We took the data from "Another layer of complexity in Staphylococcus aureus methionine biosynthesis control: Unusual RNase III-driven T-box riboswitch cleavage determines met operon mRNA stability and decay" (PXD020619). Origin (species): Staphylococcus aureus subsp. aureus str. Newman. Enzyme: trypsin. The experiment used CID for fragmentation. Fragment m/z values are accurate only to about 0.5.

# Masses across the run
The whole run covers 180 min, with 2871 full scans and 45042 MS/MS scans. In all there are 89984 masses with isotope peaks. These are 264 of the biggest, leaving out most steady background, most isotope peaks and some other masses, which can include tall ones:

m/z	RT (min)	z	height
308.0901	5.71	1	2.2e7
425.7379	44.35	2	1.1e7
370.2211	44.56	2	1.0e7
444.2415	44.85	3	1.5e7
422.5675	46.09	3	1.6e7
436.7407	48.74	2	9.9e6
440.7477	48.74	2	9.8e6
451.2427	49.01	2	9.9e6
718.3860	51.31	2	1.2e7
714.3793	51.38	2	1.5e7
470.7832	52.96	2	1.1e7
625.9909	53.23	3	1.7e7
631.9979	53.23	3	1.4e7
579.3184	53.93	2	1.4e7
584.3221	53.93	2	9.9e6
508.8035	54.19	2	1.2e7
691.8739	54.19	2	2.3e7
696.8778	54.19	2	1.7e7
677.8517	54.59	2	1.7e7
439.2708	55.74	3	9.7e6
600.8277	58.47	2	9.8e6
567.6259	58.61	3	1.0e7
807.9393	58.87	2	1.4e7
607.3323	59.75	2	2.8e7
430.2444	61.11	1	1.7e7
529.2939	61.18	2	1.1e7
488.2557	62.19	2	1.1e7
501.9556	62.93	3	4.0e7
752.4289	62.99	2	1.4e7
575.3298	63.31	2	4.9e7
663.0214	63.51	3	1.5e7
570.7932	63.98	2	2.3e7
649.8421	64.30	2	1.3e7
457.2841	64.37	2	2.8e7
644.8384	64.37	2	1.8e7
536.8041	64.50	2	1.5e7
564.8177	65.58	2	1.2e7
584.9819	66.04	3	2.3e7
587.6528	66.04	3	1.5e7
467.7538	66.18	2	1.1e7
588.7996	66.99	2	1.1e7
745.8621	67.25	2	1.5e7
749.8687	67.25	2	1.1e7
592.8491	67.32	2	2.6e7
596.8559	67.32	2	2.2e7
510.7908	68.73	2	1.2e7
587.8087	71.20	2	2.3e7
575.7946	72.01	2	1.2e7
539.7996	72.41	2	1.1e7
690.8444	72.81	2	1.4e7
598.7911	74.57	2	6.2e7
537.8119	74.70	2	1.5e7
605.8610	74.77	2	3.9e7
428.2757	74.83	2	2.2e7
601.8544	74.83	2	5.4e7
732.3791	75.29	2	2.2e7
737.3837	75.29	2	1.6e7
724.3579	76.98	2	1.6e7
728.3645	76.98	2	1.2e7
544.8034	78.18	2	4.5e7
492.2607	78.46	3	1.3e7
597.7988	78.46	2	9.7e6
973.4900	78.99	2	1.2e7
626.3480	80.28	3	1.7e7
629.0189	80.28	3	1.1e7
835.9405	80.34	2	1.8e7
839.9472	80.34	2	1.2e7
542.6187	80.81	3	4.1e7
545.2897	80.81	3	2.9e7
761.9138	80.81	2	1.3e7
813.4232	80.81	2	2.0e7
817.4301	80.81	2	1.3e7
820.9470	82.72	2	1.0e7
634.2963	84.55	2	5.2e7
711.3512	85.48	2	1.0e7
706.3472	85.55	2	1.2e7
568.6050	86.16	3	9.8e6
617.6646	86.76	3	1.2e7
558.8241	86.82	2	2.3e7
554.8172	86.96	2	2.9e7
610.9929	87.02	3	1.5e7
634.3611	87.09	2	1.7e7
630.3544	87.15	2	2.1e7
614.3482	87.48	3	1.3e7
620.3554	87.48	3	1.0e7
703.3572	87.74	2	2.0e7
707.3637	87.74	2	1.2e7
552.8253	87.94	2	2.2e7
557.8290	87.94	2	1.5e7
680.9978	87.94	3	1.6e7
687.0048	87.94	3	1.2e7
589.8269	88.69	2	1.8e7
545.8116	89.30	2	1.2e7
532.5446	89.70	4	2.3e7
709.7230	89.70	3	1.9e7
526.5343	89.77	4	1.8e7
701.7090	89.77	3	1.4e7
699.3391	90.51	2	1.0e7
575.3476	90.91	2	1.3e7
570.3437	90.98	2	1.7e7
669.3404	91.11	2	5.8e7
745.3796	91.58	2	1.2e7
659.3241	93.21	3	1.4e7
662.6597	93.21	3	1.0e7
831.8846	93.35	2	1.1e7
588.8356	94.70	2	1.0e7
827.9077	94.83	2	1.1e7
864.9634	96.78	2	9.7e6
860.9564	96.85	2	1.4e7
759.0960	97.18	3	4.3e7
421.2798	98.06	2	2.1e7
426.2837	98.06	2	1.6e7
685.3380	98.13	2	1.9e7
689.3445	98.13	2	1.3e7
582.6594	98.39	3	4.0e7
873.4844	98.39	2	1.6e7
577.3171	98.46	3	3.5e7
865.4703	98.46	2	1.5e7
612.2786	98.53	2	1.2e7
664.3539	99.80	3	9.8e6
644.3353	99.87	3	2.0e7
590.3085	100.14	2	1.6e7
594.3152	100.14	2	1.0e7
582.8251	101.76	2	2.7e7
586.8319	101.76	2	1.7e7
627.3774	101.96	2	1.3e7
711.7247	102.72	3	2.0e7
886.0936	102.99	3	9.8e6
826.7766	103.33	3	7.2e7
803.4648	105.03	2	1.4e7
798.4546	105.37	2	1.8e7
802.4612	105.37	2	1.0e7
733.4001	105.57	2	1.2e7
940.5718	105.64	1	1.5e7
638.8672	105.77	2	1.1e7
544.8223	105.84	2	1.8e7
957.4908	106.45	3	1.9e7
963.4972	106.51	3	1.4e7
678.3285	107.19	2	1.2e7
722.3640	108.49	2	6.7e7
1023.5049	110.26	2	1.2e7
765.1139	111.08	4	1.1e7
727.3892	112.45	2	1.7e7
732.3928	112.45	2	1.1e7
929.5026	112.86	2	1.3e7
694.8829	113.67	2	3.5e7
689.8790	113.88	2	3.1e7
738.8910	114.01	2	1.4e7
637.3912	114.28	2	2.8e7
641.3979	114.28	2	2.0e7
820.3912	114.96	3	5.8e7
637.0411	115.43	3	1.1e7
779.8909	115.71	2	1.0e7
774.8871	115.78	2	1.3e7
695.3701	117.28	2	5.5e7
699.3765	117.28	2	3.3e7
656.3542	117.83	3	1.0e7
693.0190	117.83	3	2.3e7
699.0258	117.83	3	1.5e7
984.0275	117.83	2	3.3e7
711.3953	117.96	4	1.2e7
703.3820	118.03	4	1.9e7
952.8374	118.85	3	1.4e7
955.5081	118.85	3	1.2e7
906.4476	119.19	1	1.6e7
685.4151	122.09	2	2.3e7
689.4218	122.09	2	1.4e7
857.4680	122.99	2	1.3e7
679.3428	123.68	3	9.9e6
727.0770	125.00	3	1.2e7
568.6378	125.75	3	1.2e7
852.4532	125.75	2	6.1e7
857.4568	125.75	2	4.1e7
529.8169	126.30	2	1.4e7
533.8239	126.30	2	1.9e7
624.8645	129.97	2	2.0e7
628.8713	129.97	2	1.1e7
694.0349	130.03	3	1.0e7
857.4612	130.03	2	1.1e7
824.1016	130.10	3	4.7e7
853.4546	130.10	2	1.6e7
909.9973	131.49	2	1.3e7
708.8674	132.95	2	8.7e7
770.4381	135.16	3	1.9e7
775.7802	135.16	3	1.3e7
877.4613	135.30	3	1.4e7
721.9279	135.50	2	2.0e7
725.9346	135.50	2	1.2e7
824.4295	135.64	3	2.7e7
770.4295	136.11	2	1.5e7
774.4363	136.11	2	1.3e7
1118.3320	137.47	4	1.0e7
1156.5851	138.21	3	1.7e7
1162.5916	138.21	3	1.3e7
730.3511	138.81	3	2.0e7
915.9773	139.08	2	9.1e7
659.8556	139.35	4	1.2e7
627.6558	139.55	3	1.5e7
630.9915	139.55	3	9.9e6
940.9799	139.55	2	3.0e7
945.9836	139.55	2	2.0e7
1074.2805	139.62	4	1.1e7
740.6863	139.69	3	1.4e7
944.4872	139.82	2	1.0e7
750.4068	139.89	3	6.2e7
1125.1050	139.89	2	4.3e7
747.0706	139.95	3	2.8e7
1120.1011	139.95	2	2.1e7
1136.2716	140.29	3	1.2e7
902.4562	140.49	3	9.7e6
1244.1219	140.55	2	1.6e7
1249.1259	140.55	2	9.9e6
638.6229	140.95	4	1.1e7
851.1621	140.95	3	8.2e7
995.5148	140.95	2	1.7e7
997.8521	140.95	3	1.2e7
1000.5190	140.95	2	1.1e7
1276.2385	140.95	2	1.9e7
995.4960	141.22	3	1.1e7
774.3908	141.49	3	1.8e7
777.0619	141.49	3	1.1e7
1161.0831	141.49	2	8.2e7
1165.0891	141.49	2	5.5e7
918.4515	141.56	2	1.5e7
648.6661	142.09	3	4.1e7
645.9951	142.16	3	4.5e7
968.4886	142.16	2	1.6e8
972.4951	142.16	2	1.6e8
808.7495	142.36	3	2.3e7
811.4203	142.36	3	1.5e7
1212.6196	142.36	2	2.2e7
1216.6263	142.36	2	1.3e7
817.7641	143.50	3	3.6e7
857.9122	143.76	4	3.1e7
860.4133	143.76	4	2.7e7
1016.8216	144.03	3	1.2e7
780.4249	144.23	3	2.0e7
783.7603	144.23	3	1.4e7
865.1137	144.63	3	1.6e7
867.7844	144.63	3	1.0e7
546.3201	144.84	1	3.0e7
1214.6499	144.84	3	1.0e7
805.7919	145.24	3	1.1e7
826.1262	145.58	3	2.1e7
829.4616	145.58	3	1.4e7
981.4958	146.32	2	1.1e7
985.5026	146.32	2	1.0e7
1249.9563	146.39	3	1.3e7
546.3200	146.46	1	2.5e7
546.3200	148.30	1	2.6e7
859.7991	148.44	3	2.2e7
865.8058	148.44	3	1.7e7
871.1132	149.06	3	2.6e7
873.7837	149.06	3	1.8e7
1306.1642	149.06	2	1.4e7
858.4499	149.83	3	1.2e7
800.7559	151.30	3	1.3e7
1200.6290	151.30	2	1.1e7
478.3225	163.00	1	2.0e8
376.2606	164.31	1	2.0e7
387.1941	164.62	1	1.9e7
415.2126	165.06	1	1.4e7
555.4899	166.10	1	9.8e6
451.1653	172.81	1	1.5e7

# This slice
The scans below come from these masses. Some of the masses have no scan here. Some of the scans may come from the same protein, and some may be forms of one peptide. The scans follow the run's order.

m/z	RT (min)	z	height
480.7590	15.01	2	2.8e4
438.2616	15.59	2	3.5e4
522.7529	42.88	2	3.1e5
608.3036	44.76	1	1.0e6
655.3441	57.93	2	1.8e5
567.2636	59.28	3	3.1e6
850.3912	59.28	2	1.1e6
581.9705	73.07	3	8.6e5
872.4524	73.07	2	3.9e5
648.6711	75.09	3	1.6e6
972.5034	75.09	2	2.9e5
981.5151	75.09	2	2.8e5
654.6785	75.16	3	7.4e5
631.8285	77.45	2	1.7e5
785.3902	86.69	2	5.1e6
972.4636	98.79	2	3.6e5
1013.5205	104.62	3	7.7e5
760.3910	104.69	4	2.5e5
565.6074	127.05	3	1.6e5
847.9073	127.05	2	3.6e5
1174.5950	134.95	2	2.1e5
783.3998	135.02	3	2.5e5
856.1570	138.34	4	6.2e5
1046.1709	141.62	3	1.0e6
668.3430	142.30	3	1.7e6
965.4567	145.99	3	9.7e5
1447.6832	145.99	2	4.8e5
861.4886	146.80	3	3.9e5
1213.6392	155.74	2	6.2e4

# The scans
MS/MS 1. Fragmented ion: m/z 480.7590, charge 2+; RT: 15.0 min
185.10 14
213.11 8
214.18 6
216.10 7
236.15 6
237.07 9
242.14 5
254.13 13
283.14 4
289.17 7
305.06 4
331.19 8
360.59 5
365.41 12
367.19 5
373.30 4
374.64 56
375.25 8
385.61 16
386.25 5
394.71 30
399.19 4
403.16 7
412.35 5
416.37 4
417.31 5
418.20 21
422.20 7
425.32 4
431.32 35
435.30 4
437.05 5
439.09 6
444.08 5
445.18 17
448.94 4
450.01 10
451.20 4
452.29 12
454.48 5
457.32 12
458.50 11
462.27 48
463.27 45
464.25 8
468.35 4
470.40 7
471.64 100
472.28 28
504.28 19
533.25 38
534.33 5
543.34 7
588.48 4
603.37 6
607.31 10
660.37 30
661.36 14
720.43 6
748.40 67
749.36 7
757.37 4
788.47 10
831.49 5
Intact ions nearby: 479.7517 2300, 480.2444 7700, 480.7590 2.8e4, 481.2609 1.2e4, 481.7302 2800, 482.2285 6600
Best candidate: ATQGVTAQGK [99%]
Fragment matches:
ion	m/z
b3-H2O	283.14
y8++	394.71
y4	403.16
y9++	445.18
b5	457.32
prec-H2O++	471.64
y5	504.28
y6	603.37
y7	660.37
y7 iso1	661.36
b8	757.37
y8	788.47

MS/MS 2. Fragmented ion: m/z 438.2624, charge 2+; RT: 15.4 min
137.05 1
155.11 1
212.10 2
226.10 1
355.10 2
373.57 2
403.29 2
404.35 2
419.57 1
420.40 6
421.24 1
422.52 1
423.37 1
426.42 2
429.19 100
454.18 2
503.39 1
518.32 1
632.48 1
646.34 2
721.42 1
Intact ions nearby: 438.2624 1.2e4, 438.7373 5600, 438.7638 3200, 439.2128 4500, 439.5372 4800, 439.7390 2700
Best candidate: ENEVIK[Label:13C(6)15N(2)]K[Label:13C(6)15N(2)] [80%]; else something else [20%]
Fragment matches:
ion	m/z
y1	155.11
y6++	373.57
y3	404.35
prec-H2O++	429.19
b4-H2O	454.18
b6	721.42

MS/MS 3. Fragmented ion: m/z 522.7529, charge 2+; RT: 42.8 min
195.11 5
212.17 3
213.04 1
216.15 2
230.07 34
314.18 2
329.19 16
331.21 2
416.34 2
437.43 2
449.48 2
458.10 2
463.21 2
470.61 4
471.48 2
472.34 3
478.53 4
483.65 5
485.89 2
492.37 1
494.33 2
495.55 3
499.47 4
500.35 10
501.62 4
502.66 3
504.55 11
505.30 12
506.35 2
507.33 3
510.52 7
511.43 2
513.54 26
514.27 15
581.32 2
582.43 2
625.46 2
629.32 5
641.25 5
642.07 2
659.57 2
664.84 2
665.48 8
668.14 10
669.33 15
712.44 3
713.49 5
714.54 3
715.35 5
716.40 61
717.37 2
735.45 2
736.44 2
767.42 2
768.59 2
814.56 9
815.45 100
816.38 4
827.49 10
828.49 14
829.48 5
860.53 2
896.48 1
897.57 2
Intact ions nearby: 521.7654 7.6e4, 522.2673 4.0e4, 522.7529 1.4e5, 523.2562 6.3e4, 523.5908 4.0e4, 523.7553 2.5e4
Best candidate: TQVSEWER[Label:13C(6)15N(4)] [99%]
Fragment matches:
ion	m/z
b2-H2O	212.17
b2	230.07
y2	314.18
b3	329.19
y7++	472.34
y3	500.35
prec-H2O++	513.54
y4	629.32
b6-H2O	713.49
b6-H2O iso1	714.54
y5	716.40
y5 iso1	717.37
y6	815.45
y6 iso1	816.38

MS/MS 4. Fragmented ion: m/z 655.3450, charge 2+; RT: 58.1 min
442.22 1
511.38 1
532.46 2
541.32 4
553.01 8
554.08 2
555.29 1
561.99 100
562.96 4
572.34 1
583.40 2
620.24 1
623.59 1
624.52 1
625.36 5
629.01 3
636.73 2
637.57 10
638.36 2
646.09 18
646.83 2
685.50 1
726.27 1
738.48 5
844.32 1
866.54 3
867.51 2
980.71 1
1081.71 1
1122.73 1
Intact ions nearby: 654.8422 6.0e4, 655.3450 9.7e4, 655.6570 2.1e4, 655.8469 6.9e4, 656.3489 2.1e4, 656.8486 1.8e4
Best candidate: LDTNQLNENIK[Label:13C(6)15N(2)] [99%]
Fragment matches:
ion	m/z
y4	511.38
y9++	541.32
b5	572.34
y5	625.36
prec-H2O++	646.09
y6	738.48
y7	866.54

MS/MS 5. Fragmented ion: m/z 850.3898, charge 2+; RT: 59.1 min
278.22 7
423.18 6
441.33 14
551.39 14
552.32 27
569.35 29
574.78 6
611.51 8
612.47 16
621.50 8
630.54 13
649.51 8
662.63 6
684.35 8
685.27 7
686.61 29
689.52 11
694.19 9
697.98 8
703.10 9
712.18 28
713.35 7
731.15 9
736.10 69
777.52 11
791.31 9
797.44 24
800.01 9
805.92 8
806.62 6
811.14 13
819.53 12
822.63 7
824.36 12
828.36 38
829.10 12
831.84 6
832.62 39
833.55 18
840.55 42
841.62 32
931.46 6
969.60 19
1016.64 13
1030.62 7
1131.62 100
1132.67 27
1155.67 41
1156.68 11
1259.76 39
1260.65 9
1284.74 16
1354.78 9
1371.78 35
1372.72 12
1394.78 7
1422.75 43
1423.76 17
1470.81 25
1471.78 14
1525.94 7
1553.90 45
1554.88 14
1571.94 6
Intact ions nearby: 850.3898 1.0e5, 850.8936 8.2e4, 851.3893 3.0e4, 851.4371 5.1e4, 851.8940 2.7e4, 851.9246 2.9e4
Relative to scan 3, the neutral mass is about 655.27 Da heavier. Shifted by that mass: scan 3's y2 to 969.60 (y7 here), y3 to 1155.67 (y8 here), y4 to 1284.74 (y9 here), y5 to 1371.78 (y10 here), y6 to 1470.81 (y11 here).
Best candidate: TQVSEWERDQYMK [99%]
Fragment matches:
ion	m/z
y2	278.22
y3	441.33
y4-H2O	551.39
y4-NH3	552.32
y4	569.35
b10++	630.54
y5	684.35
y10++	686.61
b11++	712.18
y11++	736.10
b12++	777.52
y12++	800.01
y6-H2O	822.63
y6	840.55
y7	969.60
b8	1016.64
b9	1131.62
b9 iso1	1132.67
y8	1155.67
y8 iso1	1156.68
b10	1259.76
b10 iso1	1260.65
y9	1284.74
y10-NH3	1354.78
y10	1371.78
y10 iso1	1372.72
a11	1394.78
b11	1422.75
b11 iso1	1423.76
y11	1470.81
y11 iso1	1471.78
a12	1525.94
b12	1553.90
b12 iso1	1554.88

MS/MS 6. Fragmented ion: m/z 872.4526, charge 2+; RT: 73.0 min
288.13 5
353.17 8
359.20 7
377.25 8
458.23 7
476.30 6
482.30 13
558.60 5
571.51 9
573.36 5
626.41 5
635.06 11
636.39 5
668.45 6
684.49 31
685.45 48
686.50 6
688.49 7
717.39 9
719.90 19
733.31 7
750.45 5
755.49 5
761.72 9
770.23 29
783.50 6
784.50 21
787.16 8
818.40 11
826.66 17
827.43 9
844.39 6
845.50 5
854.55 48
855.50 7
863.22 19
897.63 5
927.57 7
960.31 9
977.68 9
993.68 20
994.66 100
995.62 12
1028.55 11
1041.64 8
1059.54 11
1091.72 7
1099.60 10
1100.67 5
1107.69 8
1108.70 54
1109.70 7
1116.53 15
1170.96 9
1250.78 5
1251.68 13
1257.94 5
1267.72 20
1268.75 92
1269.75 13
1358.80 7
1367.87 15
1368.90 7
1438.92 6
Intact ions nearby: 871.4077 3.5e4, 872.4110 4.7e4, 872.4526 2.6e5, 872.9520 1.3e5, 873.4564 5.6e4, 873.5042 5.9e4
Best candidate: GFTAVC[Carbamidomethyl]NPLVNSYK[Label:13C(6)15N(2)]R[Label:13C(6)15N(4)] [99%]
Fragment matches:
ion	m/z
b3-H2O	288.13
b4-H2O	359.20
b4	377.25
b5-H2O	458.23
b5	476.30
y4	571.51
y10++	635.06
b6	636.39
y5-NH3	668.45
y11++	684.49
y5	685.45
y5 iso1	686.50
y12++	719.90
b7-NH3	733.31
b7	750.45
y13-H2O++	761.72
y6	784.50
y7	897.63
y8-NH3	977.68
y8	994.66
y8 iso1	995.62
b10-H2O	1041.64
b10	1059.54
y9-NH3	1091.72
y9	1108.70
y9 iso1	1109.70
y10-H2O	1250.78
y10-NH3	1251.68
y10	1268.75
y10 iso1	1269.75
y11	1367.87
y11 iso1	1368.90
y12	1438.92

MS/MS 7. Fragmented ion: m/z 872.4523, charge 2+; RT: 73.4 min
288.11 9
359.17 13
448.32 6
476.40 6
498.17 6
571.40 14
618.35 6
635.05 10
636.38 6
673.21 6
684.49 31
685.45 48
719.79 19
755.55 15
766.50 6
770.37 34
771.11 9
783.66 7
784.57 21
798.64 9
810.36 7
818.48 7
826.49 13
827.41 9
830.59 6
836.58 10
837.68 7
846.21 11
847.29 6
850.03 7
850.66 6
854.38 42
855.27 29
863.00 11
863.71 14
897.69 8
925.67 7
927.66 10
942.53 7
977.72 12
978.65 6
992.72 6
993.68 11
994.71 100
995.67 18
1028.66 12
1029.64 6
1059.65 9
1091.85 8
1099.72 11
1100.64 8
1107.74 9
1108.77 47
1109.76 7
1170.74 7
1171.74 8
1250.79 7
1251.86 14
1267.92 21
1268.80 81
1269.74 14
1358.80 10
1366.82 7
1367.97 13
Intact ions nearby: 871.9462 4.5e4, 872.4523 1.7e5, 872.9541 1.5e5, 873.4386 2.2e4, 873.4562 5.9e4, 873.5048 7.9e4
Same precursor as scan 6 and at about the same time. The peaks in common include that scan's y6, y7, y8, y9, y10, y10++, y11 and y11++.
Best candidate: GFTAVC[Carbamidomethyl]NPLVNSYK[Label:13C(6)15N(2)]R[Label:13C(6)15N(4)] [99%]
Fragment matches:
ion	m/z
b3-H2O	288.11
b4-H2O	359.17
a5	448.32
b5	476.40
y4	571.40
b6-H2O	618.35
y10++	635.05
b6	636.38
y11++	684.49
y5	685.45
y6-H2O	766.50
y13++	770.37
y6	784.57
b8-NH3	830.59
prec-H2O++	863.71
y7	897.69
b9-H2O	942.53
y8-NH3	977.72
y8-NH3 iso1	978.65
y8	994.71
y8 iso1	995.67
b10	1059.65
y9	1108.77
y9 iso1	1109.76
y10-H2O	1250.79
y10	1268.80
y10 iso1	1269.74
y11	1367.97

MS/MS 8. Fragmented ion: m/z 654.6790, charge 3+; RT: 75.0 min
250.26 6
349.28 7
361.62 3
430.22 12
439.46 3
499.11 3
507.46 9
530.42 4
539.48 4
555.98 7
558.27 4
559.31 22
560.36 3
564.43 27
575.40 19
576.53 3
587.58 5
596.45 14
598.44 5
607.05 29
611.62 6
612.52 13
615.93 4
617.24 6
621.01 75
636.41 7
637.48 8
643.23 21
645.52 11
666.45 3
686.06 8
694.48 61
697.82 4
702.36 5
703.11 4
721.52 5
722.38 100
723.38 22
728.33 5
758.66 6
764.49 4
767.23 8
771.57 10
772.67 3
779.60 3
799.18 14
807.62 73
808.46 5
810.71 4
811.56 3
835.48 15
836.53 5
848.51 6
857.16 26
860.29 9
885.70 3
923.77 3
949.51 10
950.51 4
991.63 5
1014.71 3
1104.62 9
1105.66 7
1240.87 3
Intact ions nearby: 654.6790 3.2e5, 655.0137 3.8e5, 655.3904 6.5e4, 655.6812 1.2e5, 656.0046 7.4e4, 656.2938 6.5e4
Best candidate: LK[Label:13C(6)15N(2)]VPEPVNQNIYEMNR[Label:13C(6)15N(4)] [99%]
Fragment matches:
ion	m/z
b2	250.26
b3	349.28
y3	430.22
b9++	507.46
y8++	539.48
y4	559.31
y4 iso1	560.36
b10++	564.43
b5	575.40
b5 iso1	576.53
y9++	596.45
b11++	621.01
y11++	694.48
b12++	702.36
y5	722.38
y5 iso1	723.38
b7	771.57
b7 iso1	772.67
y13++	807.62
y6	835.48
y6 iso1	836.53
y14++	857.16
b8	885.70
y7	949.51
y7 iso1	950.51
b11	1240.87

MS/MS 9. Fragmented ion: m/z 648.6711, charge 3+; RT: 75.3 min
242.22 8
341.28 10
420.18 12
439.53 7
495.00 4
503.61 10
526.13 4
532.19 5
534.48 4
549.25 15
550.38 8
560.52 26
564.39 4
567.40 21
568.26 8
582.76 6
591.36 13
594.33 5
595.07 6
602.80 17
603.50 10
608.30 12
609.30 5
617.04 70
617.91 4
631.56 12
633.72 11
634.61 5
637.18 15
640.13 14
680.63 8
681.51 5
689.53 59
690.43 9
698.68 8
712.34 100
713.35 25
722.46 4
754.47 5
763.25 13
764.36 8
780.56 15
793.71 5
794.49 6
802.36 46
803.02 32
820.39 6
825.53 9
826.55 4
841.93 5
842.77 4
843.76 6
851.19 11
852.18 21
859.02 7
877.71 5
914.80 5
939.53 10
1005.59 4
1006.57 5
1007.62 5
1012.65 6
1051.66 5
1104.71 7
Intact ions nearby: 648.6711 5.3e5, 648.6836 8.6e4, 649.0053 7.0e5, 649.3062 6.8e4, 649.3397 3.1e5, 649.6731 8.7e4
Best candidate: LKVPEPVNQNIYEMNR [99%]
Fragment matches:
ion	m/z
b2	242.22
b3	341.28
y3	420.18
b8++	439.53
b9++	503.61
y8++	534.48
y4	549.25
b10++	560.52
b5	567.40
b5 iso1	568.26
y9++	591.36
b11++	617.04
y11++	689.53
y5	712.34
y5 iso1	713.35
b13++	763.25
y13++	802.36
y6	825.53
y6 iso1	826.55
y14++	852.18
y7	939.53
b9	1005.59

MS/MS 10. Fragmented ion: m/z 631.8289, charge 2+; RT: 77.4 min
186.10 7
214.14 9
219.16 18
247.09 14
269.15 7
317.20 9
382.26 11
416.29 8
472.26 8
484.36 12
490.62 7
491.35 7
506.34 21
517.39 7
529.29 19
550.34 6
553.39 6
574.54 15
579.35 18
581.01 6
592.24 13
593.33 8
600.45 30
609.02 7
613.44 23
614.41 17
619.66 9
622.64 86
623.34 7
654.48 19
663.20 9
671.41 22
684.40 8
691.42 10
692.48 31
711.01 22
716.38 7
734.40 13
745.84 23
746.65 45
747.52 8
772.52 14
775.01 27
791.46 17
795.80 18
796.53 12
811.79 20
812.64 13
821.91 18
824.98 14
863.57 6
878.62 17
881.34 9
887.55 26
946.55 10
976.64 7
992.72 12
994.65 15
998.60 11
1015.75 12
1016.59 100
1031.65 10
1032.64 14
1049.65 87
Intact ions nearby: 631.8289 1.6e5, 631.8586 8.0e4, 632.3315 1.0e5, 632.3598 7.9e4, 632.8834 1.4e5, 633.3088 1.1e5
Best candidate: FVEDTAAFINK[Label:13C(6)15N(2)] [99%]
Fragment matches:
ion	m/z
a2	219.16
b2	247.09
y2	269.15
y3	382.26
b4	491.35
y4	529.29
b5	592.24
y5	600.45
prec-H2O++	622.64
y6-NH3	654.48
y6	671.41
b7-H2O	716.38
b7	734.40
y7	772.52
b8-H2O	863.57
b8	881.34
y8	887.55
b9-H2O	976.64
b9	994.65
y9-H2O	998.60
y9	1016.59

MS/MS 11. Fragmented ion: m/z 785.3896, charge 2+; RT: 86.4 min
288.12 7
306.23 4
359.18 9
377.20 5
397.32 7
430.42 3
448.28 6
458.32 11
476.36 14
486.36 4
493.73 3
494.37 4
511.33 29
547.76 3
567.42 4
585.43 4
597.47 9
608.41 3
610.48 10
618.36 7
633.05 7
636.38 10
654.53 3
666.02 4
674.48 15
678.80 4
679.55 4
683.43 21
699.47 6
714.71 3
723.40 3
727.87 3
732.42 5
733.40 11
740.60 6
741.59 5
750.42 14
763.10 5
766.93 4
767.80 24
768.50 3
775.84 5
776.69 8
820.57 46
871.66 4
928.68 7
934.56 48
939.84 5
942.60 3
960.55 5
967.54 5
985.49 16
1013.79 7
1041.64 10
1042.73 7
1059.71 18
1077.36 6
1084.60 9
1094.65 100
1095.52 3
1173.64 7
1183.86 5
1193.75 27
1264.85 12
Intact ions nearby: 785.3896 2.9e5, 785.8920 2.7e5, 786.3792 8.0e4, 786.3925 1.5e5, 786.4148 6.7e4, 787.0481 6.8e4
Relative to scan 7, this peptide measures about 174.13 Da lighter. Recurring here: that scan's b5, b6 and b10. Moved by the same mass: scan 7's y4 to 397.32 (y3 here), y5 to 511.33 (y4 here), y6 to 610.48 (y5 here), y7 to 723.40 (y6 here), y8 to 820.57 (y7 here).
Best candidate: GFTAVC[Carbamidomethyl]NPLVNSYK [99%]
Fragment matches:
ion	m/z
b3	306.23
b4-H2O	359.18
b4	377.20
y3	397.32
a5	448.28
b5-H2O	458.32
b5	476.36
y4-NH3	494.37
y4	511.33
y10++	597.47
a6	608.41
y5	610.48
b6-H2O	618.36
y11++	633.05
b6	636.38
y12-H2O++	674.48
y12++	683.43
y6	723.40
b7-H2O	732.42
b7-NH3	733.40
b7	750.42
y7	820.57
y8	934.56
b9-H2O	942.60
b9	960.55
b10-H2O	1041.64
b10	1059.71
y9	1094.65
y9 iso1	1095.52
b11	1173.64
y10	1193.75
y11	1264.85

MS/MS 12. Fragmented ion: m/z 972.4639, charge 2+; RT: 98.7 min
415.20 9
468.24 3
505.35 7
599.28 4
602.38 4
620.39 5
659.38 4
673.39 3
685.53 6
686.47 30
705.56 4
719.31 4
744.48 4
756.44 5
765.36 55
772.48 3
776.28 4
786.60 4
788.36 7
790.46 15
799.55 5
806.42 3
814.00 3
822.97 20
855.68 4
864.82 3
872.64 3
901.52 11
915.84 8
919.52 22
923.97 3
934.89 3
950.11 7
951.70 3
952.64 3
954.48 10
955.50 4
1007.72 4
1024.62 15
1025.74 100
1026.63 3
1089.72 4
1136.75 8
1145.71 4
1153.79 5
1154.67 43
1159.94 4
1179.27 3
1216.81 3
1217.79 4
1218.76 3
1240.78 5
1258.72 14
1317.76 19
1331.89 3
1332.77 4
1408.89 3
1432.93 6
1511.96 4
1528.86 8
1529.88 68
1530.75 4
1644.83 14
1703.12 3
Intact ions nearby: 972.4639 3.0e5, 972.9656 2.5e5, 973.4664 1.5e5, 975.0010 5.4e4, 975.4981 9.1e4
Best candidate: ISVDPDYEPEISIEDSK[Label:13C(6)15N(2)] [99%]
Fragment matches:
ion	m/z
b4	415.20
y4-H2O	468.24
y11++	659.38
y6	686.47
y13++	765.36
b7-H2O	772.48
b7	790.46
y7	799.55
y14++	822.97
y15++	872.64
b8-H2O	901.52
b8	919.52
y9-H2O	1007.72
y9	1025.74
y9 iso1	1026.63
y10-H2O	1136.75
b10	1145.71
y10	1154.67
b11-H2O	1240.78
b11	1258.72
y11	1317.76
y13	1529.88
y13 iso1	1530.75
y14	1644.83

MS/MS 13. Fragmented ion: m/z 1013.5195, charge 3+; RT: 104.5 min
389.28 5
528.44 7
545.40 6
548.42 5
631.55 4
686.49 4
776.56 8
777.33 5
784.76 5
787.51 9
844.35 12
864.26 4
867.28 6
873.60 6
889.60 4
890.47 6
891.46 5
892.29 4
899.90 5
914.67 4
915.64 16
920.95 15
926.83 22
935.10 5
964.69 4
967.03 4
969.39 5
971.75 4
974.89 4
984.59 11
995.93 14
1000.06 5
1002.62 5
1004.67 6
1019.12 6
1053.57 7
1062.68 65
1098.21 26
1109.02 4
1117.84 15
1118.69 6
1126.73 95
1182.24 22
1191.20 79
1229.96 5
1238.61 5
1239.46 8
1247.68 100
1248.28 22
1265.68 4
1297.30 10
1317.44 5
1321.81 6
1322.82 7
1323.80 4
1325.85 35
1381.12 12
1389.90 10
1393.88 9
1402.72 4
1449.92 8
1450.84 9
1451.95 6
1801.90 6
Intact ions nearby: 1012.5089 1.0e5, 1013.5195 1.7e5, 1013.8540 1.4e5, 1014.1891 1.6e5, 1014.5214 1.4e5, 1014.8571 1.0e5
Best candidate: FIQGVIEGASPASNVTSHQLEELELNQK [99%]
Fragment matches:
ion	m/z
b5-NH3	528.44
b5	545.40
y5	631.55
b14++	686.49
b7	787.51
b8	844.35
y7	873.60
b18-H2O++	889.60
b9	915.64
y26-H2O+++	920.95
y16++	935.10
y27+++	964.69
b10-H2O or y8-H2O	984.59
y19-H2O++	1053.57
y19++	1062.68
y20++	1098.21
y21-H2O++	1117.84
y21++	1126.73
y22-H2O++	1182.24
y22++	1191.20
y23++	1247.68
y24++	1297.30
y25++ or b25++	1325.85
y26++	1389.90
y12-H2O	1449.92
y12-NH3	1450.84
y12-NH3 iso1	1451.95

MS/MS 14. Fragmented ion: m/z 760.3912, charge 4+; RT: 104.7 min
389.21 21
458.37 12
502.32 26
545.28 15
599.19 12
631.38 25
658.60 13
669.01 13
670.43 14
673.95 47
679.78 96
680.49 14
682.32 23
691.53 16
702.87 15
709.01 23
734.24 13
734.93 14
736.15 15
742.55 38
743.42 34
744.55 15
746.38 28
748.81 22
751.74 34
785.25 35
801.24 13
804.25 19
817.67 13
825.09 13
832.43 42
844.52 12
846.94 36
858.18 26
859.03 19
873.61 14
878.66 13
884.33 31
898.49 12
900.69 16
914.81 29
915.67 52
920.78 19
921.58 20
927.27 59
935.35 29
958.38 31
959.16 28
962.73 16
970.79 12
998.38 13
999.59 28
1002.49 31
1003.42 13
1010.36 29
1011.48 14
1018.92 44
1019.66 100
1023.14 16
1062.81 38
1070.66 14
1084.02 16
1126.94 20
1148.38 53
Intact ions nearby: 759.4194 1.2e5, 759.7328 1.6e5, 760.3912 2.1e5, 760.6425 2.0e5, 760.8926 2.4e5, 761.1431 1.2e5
The same neutral mass as scan 13, in a different charge state and at about the same time. Recurring here: scan 13's b5, b8, b9, y5, y7, y16++, y19++ and y21++.
Best candidate: FIQGVIEGASPASNVTSHQLEELELNQK [99%]
Fragment matches:
ion	m/z
y3 or b3	389.21
y4	502.32
b5	545.28
y5	631.38
y18+++	679.78
b15++	736.15
y21+++	751.74
y23+++	832.43
b8	844.52
y7	873.61
y25+++	884.33
b18++ or b9-NH3	898.49
b9	915.67
y16++	935.35
b19++	962.73
y17++	970.79
y8 or b10	1002.49
y18++ or b20++	1018.92
y19++	1062.81
y21++	1126.94
b22++	1148.38

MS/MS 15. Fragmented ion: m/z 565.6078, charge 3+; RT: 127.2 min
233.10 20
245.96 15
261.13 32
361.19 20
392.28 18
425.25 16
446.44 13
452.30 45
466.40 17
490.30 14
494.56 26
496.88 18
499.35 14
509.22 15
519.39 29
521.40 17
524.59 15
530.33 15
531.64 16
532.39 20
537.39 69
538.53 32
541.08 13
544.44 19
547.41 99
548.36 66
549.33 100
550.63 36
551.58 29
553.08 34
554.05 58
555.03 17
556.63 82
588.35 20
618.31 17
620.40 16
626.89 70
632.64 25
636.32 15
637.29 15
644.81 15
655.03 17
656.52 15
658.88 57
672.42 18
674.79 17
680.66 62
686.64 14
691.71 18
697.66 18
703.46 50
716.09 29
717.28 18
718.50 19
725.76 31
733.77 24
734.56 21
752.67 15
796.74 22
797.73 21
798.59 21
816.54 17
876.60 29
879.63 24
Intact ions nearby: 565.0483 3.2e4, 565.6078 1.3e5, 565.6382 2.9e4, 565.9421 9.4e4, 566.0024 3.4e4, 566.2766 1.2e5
Best candidate: EAEILC[Carbamidomethyl]YIDNIDAR [99%]
Fragment matches:
ion	m/z
y3	361.19
y8++	490.30
b8++	496.88
b5	556.63
y5	588.35
y10++	626.89
y6	703.46
b12++	725.76
y7	816.54
b7	879.63

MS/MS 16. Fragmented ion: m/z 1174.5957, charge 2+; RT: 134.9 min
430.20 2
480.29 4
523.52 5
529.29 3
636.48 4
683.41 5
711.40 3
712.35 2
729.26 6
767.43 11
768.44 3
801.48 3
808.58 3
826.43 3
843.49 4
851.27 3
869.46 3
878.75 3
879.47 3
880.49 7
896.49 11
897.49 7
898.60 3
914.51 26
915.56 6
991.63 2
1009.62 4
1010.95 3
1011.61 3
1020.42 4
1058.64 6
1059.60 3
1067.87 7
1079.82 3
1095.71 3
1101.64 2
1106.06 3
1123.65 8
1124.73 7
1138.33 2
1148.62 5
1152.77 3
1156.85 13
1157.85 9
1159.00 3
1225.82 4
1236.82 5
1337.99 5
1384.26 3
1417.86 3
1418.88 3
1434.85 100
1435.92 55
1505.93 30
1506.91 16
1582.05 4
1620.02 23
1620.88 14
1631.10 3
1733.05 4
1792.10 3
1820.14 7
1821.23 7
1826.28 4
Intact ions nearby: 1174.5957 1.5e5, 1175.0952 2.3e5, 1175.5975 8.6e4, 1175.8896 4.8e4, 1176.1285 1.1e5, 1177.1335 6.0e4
Best candidate: VDQGESLNAPTLNEIMLNVYK [99%]
Fragment matches:
ion	m/z
y4	523.52
b5	529.29
y5	636.48
b7-H2O	711.40
b7	729.26
y6	767.43
y6 iso1	768.44
b8-NH3	826.43
b8	843.49
y7	880.49
b9-H2O	896.49
b9	914.51
b9 iso1	915.56
y8-H2O	991.63
y8	1009.62
b10	1011.61
y19++	1067.87
b11-NH3	1095.71
y9	1123.65
y9 iso1	1124.73
b12	1225.82
y10	1236.82
y11	1337.99
y12-NH3	1417.86
y12-NH3 iso1	1418.88
y12	1434.85
y12 iso1	1435.92
y13	1505.93
y13 iso1	1506.91
y14	1620.02
y14 iso1	1620.88
y15	1733.05
y16	1820.14
y16 iso1	1821.23

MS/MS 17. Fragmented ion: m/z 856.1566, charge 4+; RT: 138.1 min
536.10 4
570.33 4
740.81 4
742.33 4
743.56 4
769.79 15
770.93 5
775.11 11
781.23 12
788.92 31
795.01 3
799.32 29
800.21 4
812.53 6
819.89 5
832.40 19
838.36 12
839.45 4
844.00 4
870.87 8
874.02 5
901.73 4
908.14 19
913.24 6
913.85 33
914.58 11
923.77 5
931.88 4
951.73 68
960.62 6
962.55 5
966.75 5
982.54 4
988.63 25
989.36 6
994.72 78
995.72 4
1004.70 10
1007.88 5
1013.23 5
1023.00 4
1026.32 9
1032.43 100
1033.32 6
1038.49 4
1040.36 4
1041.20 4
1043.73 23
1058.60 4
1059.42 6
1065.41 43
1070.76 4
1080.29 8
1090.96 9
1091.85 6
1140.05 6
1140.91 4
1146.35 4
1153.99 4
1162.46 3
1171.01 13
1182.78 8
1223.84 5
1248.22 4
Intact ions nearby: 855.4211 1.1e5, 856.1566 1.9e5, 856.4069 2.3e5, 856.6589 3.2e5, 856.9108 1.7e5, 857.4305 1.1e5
Best candidate: DIVLELEDMGFDIEASHHEVAPGQHEIDFK with an M+1 precursor [60%]; else DIVLELEDMGFDIEASHHEVAPGQ[Deamidated]HEIDFK [20%]; else something else [20%]
A deamidated peptide is hard to tell from a heavier isotope of the unmodified one.
Fragment matches, assuming the first:
ion	m/z
b5	570.33
y20+++	769.79
b7	812.53
y22+++	832.40
y24+++	913.85
b9	1058.60
b19++	1090.96

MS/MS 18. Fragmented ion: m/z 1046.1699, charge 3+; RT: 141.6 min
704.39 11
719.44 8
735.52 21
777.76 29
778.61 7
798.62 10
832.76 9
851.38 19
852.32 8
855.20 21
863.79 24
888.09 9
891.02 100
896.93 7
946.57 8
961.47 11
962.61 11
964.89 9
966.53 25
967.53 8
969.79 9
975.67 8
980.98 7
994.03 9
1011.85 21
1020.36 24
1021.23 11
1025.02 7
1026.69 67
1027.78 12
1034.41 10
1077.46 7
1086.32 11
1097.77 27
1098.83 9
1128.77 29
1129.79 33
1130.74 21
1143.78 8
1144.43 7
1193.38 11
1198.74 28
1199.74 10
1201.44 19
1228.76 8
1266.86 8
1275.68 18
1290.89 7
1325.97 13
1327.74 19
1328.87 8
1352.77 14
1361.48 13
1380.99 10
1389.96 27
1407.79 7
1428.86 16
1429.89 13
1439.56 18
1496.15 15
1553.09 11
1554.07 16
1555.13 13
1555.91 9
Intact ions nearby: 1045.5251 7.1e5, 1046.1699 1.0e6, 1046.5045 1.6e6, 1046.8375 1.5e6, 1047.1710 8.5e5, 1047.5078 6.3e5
Best candidate: [Carbamidomethyl]-GKENAFFDPNTEMGLTETAYQFTAGVLK [60%]; else something else [40%]
Fragment matches:
ion	m/z
b6	704.39
y7	735.52
b14++	798.62
b15++	855.20
b8	966.53
b8 iso1	967.53
y18++	980.98
y9	1026.69
y9 iso1	1027.78
y20++	1086.32
y10	1097.77
y10 iso1	1098.83
b20-H2O++	1128.77
y21++	1143.78
y11	1198.74
y11 iso1	1199.74
y23++	1290.89
y12	1327.74
y12 iso1	1328.87
b24++	1361.48
b25++	1389.96
b12	1407.79
y13	1428.86
y13 iso1	1429.89

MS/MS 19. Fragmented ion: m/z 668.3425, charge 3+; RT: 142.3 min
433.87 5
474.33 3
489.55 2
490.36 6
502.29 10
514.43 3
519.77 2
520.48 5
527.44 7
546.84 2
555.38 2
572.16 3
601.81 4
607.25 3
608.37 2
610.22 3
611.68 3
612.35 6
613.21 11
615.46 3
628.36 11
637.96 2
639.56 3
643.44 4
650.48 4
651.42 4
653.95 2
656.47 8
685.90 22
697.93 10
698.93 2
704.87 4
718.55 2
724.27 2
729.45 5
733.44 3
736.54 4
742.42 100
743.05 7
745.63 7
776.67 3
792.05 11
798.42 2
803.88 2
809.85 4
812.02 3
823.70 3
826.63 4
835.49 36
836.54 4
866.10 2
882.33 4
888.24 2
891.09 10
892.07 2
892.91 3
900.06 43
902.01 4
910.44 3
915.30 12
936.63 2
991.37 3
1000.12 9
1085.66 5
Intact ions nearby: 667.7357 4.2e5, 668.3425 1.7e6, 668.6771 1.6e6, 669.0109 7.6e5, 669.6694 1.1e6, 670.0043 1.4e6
Best candidate: GFESVIDYLLHSQEVTR[Label:13C(6)15N(4)] [99%]
Fragment matches:
ion	m/z
b5-H2O	502.29
y4	514.43
y10++	628.36
y11++	685.90
y6	729.45
y12++	742.42
y13++	792.05
y14++	835.49
y15-H2O++	891.09
y15++	900.06

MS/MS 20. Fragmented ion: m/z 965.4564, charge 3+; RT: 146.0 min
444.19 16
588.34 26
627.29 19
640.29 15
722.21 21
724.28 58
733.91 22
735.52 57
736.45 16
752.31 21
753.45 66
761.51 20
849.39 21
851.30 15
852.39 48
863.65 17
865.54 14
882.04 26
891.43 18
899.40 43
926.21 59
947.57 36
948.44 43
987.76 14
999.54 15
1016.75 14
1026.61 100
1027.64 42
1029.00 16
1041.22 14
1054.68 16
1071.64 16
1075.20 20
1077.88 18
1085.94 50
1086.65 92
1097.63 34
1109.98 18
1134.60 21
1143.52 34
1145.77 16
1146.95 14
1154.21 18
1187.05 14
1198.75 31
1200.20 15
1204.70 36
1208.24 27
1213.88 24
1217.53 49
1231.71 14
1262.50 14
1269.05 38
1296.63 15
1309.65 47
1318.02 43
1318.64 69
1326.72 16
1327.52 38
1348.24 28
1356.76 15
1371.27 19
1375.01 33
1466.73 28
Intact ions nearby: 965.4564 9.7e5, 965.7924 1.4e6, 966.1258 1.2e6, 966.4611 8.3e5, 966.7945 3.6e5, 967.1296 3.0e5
Best candidate: ENAFFDPNTEMGLTETAYQFTAGVLK [99%]
Fragment matches:
ion	m/z
b4-H2O	444.19
y6	588.34
b6	724.28
b13++	733.91
y7	735.52
y7 iso1	736.45
y8	863.65
y16++	865.54
b16++	899.40
b17-H2O++	926.21
b18++	1016.75
y9	1026.61
y9 iso1	1027.64
b19-H2O++	1071.64
y20++	1085.94
y10	1097.63
y21++	1143.52
b20++	1154.21
y11	1198.75
b21++	1204.70
y22-H2O++	1208.24
y22++	1217.53
b23++	1269.05
b11	1296.63
b24++	1318.02
y12	1327.52
b25++	1375.01
b13	1466.73

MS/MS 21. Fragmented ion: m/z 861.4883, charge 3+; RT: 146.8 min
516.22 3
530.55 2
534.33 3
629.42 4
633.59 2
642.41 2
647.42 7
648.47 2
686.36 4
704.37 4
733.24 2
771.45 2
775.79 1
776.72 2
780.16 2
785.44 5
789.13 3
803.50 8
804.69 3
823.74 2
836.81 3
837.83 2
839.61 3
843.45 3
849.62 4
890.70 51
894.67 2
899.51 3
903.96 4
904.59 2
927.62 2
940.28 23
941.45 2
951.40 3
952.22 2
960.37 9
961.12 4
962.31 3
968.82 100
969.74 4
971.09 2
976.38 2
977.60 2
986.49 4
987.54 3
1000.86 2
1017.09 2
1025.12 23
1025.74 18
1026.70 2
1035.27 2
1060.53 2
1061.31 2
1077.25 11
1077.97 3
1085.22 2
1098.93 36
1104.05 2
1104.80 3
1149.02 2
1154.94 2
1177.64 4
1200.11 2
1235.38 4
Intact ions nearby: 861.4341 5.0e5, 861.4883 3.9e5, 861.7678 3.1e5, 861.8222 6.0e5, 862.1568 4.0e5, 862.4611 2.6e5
Best candidate: SADIFLGVPFNIASYALLTHLIAK[Label:13C(6)15N(2)] [90%]
Fragment matches:
ion	m/z
b5	534.33
b6	647.42
b6 iso1	648.47
b7-H2O	686.36
b7	704.37
b8 or y7	803.50
y16++ or b17++	890.70
y17++	940.28
y18-NH3++	960.37
y18++	968.82
y19++	1025.12
y20++	1098.93

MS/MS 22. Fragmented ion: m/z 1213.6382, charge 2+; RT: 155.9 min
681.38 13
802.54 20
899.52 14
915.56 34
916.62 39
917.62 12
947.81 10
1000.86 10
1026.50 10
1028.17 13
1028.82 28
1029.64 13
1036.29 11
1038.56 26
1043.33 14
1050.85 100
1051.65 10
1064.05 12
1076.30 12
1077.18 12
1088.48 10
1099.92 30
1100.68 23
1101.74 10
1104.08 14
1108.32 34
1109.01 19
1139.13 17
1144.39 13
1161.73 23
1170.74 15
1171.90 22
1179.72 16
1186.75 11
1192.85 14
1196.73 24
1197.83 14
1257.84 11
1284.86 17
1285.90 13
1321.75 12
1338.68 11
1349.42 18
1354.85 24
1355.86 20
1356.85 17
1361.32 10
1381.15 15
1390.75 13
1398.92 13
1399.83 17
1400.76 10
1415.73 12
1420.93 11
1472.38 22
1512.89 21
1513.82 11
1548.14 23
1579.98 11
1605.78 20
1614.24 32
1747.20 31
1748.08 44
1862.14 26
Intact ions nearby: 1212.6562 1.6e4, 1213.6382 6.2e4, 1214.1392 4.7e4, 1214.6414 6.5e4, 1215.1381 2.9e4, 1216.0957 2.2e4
Best candidate: [Delta:H(2)C(2)]-SVDPAANPYMALAAILEAGLDGIK [35%]; else something else [65%]
Fragment matches:
ion	m/z
b7	681.38
y8	802.54
y9	915.56
y10	1028.82
y10 iso1	1029.64
y11	1099.92
y12	1170.74
y14	1354.85
y14 iso1	1355.86
b14	1398.92

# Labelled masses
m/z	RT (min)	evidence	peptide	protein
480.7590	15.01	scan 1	ATQGVTAQGK	Cmp binding factor 1 (A0A0H3KHB0)
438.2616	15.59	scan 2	ENEVIK[Label:13C(6)15N(2)]K[Label:13C(6)15N(2)] (uncertain)	glnA, if the peptide is right
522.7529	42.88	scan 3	TQVSEWER[Label:13C(6)15N(4)]	glnA
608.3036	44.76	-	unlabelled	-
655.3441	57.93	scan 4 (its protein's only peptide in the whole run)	LDTNQLNENIK[Label:13C(6)15N(2)]	Uncharacterized protein (A0A0H3KC02) (rests on one peptide)
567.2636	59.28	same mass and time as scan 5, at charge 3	TQVSEWERDQYMK	glnA
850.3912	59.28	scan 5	TQVSEWERDQYMK	glnA
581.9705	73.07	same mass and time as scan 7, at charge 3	GFTAVC[Carbamidomethyl]NPLVNSYK[Label:13C(6)15N(2)]R[Label:13C(6)15N(4)]	glnA
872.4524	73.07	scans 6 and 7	GFTAVC[Carbamidomethyl]NPLVNSYK[Label:13C(6)15N(2)]R[Label:13C(6)15N(4)]	glnA
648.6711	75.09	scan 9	LKVPEPVNQNIYEMNR	glnA
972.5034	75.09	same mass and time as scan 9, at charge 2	LKVPEPVNQNIYEMNR	glnA
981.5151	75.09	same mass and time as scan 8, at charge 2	LK[Label:13C(6)15N(2)]VPEPVNQNIYEMNR[Label:13C(6)15N(4)]	glnA
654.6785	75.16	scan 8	LK[Label:13C(6)15N(2)]VPEPVNQNIYEMNR[Label:13C(6)15N(4)]	glnA
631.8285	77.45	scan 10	FVEDTAAFINK[Label:13C(6)15N(2)]	Hydrolase (A0A0H3K7C3)
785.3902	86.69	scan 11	GFTAVC[Carbamidomethyl]NPLVNSYK	glnA
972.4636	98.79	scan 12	ISVDPDYEPEISIEDSK[Label:13C(6)15N(2)]	pepF
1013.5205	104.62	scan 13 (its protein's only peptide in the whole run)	FIQGVIEGASPASNVTSHQLEELELNQK	acyP (rests on one peptide)
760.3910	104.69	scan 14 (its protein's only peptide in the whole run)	FIQGVIEGASPASNVTSHQLEELELNQK	acyP (rests on one peptide)
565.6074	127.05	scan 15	EAEILC[Carbamidomethyl]YIDNIDAR	Cmp binding factor 1 (A0A0H3KHB0)
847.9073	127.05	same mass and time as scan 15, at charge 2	EAEILC[Carbamidomethyl]YIDNIDAR	Cmp binding factor 1 (A0A0H3KHB0)
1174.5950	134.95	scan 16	VDQGESLNAPTLNEIMLNVYK	pepF
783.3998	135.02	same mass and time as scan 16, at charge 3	VDQGESLNAPTLNEIMLNVYK	pepF
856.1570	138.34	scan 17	DIVLELEDMGFDIEASHHEVAPGQHEIDFK with an M+1 precursor (uncertain)	glnA, if the peptide is right
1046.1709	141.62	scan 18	[Carbamidomethyl]-GKENAFFDPNTEMGLTETAYQFTAGVLK (uncertain)	glnA, if the peptide is right
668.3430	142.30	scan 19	GFESVIDYLLHSQEVTR[Label:13C(6)15N(4)]	pepF
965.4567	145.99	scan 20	ENAFFDPNTEMGLTETAYQFTAGVLK	glnA
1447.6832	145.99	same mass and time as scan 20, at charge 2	ENAFFDPNTEMGLTETAYQFTAGVLK	glnA
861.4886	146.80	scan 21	SADIFLGVPFNIASYALLTHLIAK[Label:13C(6)15N(2)]	thyA
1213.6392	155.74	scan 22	[Delta:H(2)C(2)]-SVDPAANPYMALAAILEAGLDGIK (only a guess)	glnA, if the peptide is right

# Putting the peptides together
- Scans 1 and 15: 2 peptides of Cmp binding factor 1 (NWMN_1734, A0A0H3KHB0). These scans cover residues 22-31 and 265-278 of its 313 residues.
- Scans 3, 5, 6, 7, 8, 9, 11 and 20: 6 peptides of Glutamine synthetase (glnA, P0A040). These scans cover residues 257-282, 286-300, 364-379 and 432-444 of its 446 residues. Scans 2, 17, 18 and 22 may belong here too.
- Scans 12, 16 and 19: 3 peptides of Oligopeptidase F (pepF, A0A0H3KGB8). These scans cover residues 247-263, 304-320 and 472-492 of its 604 residues.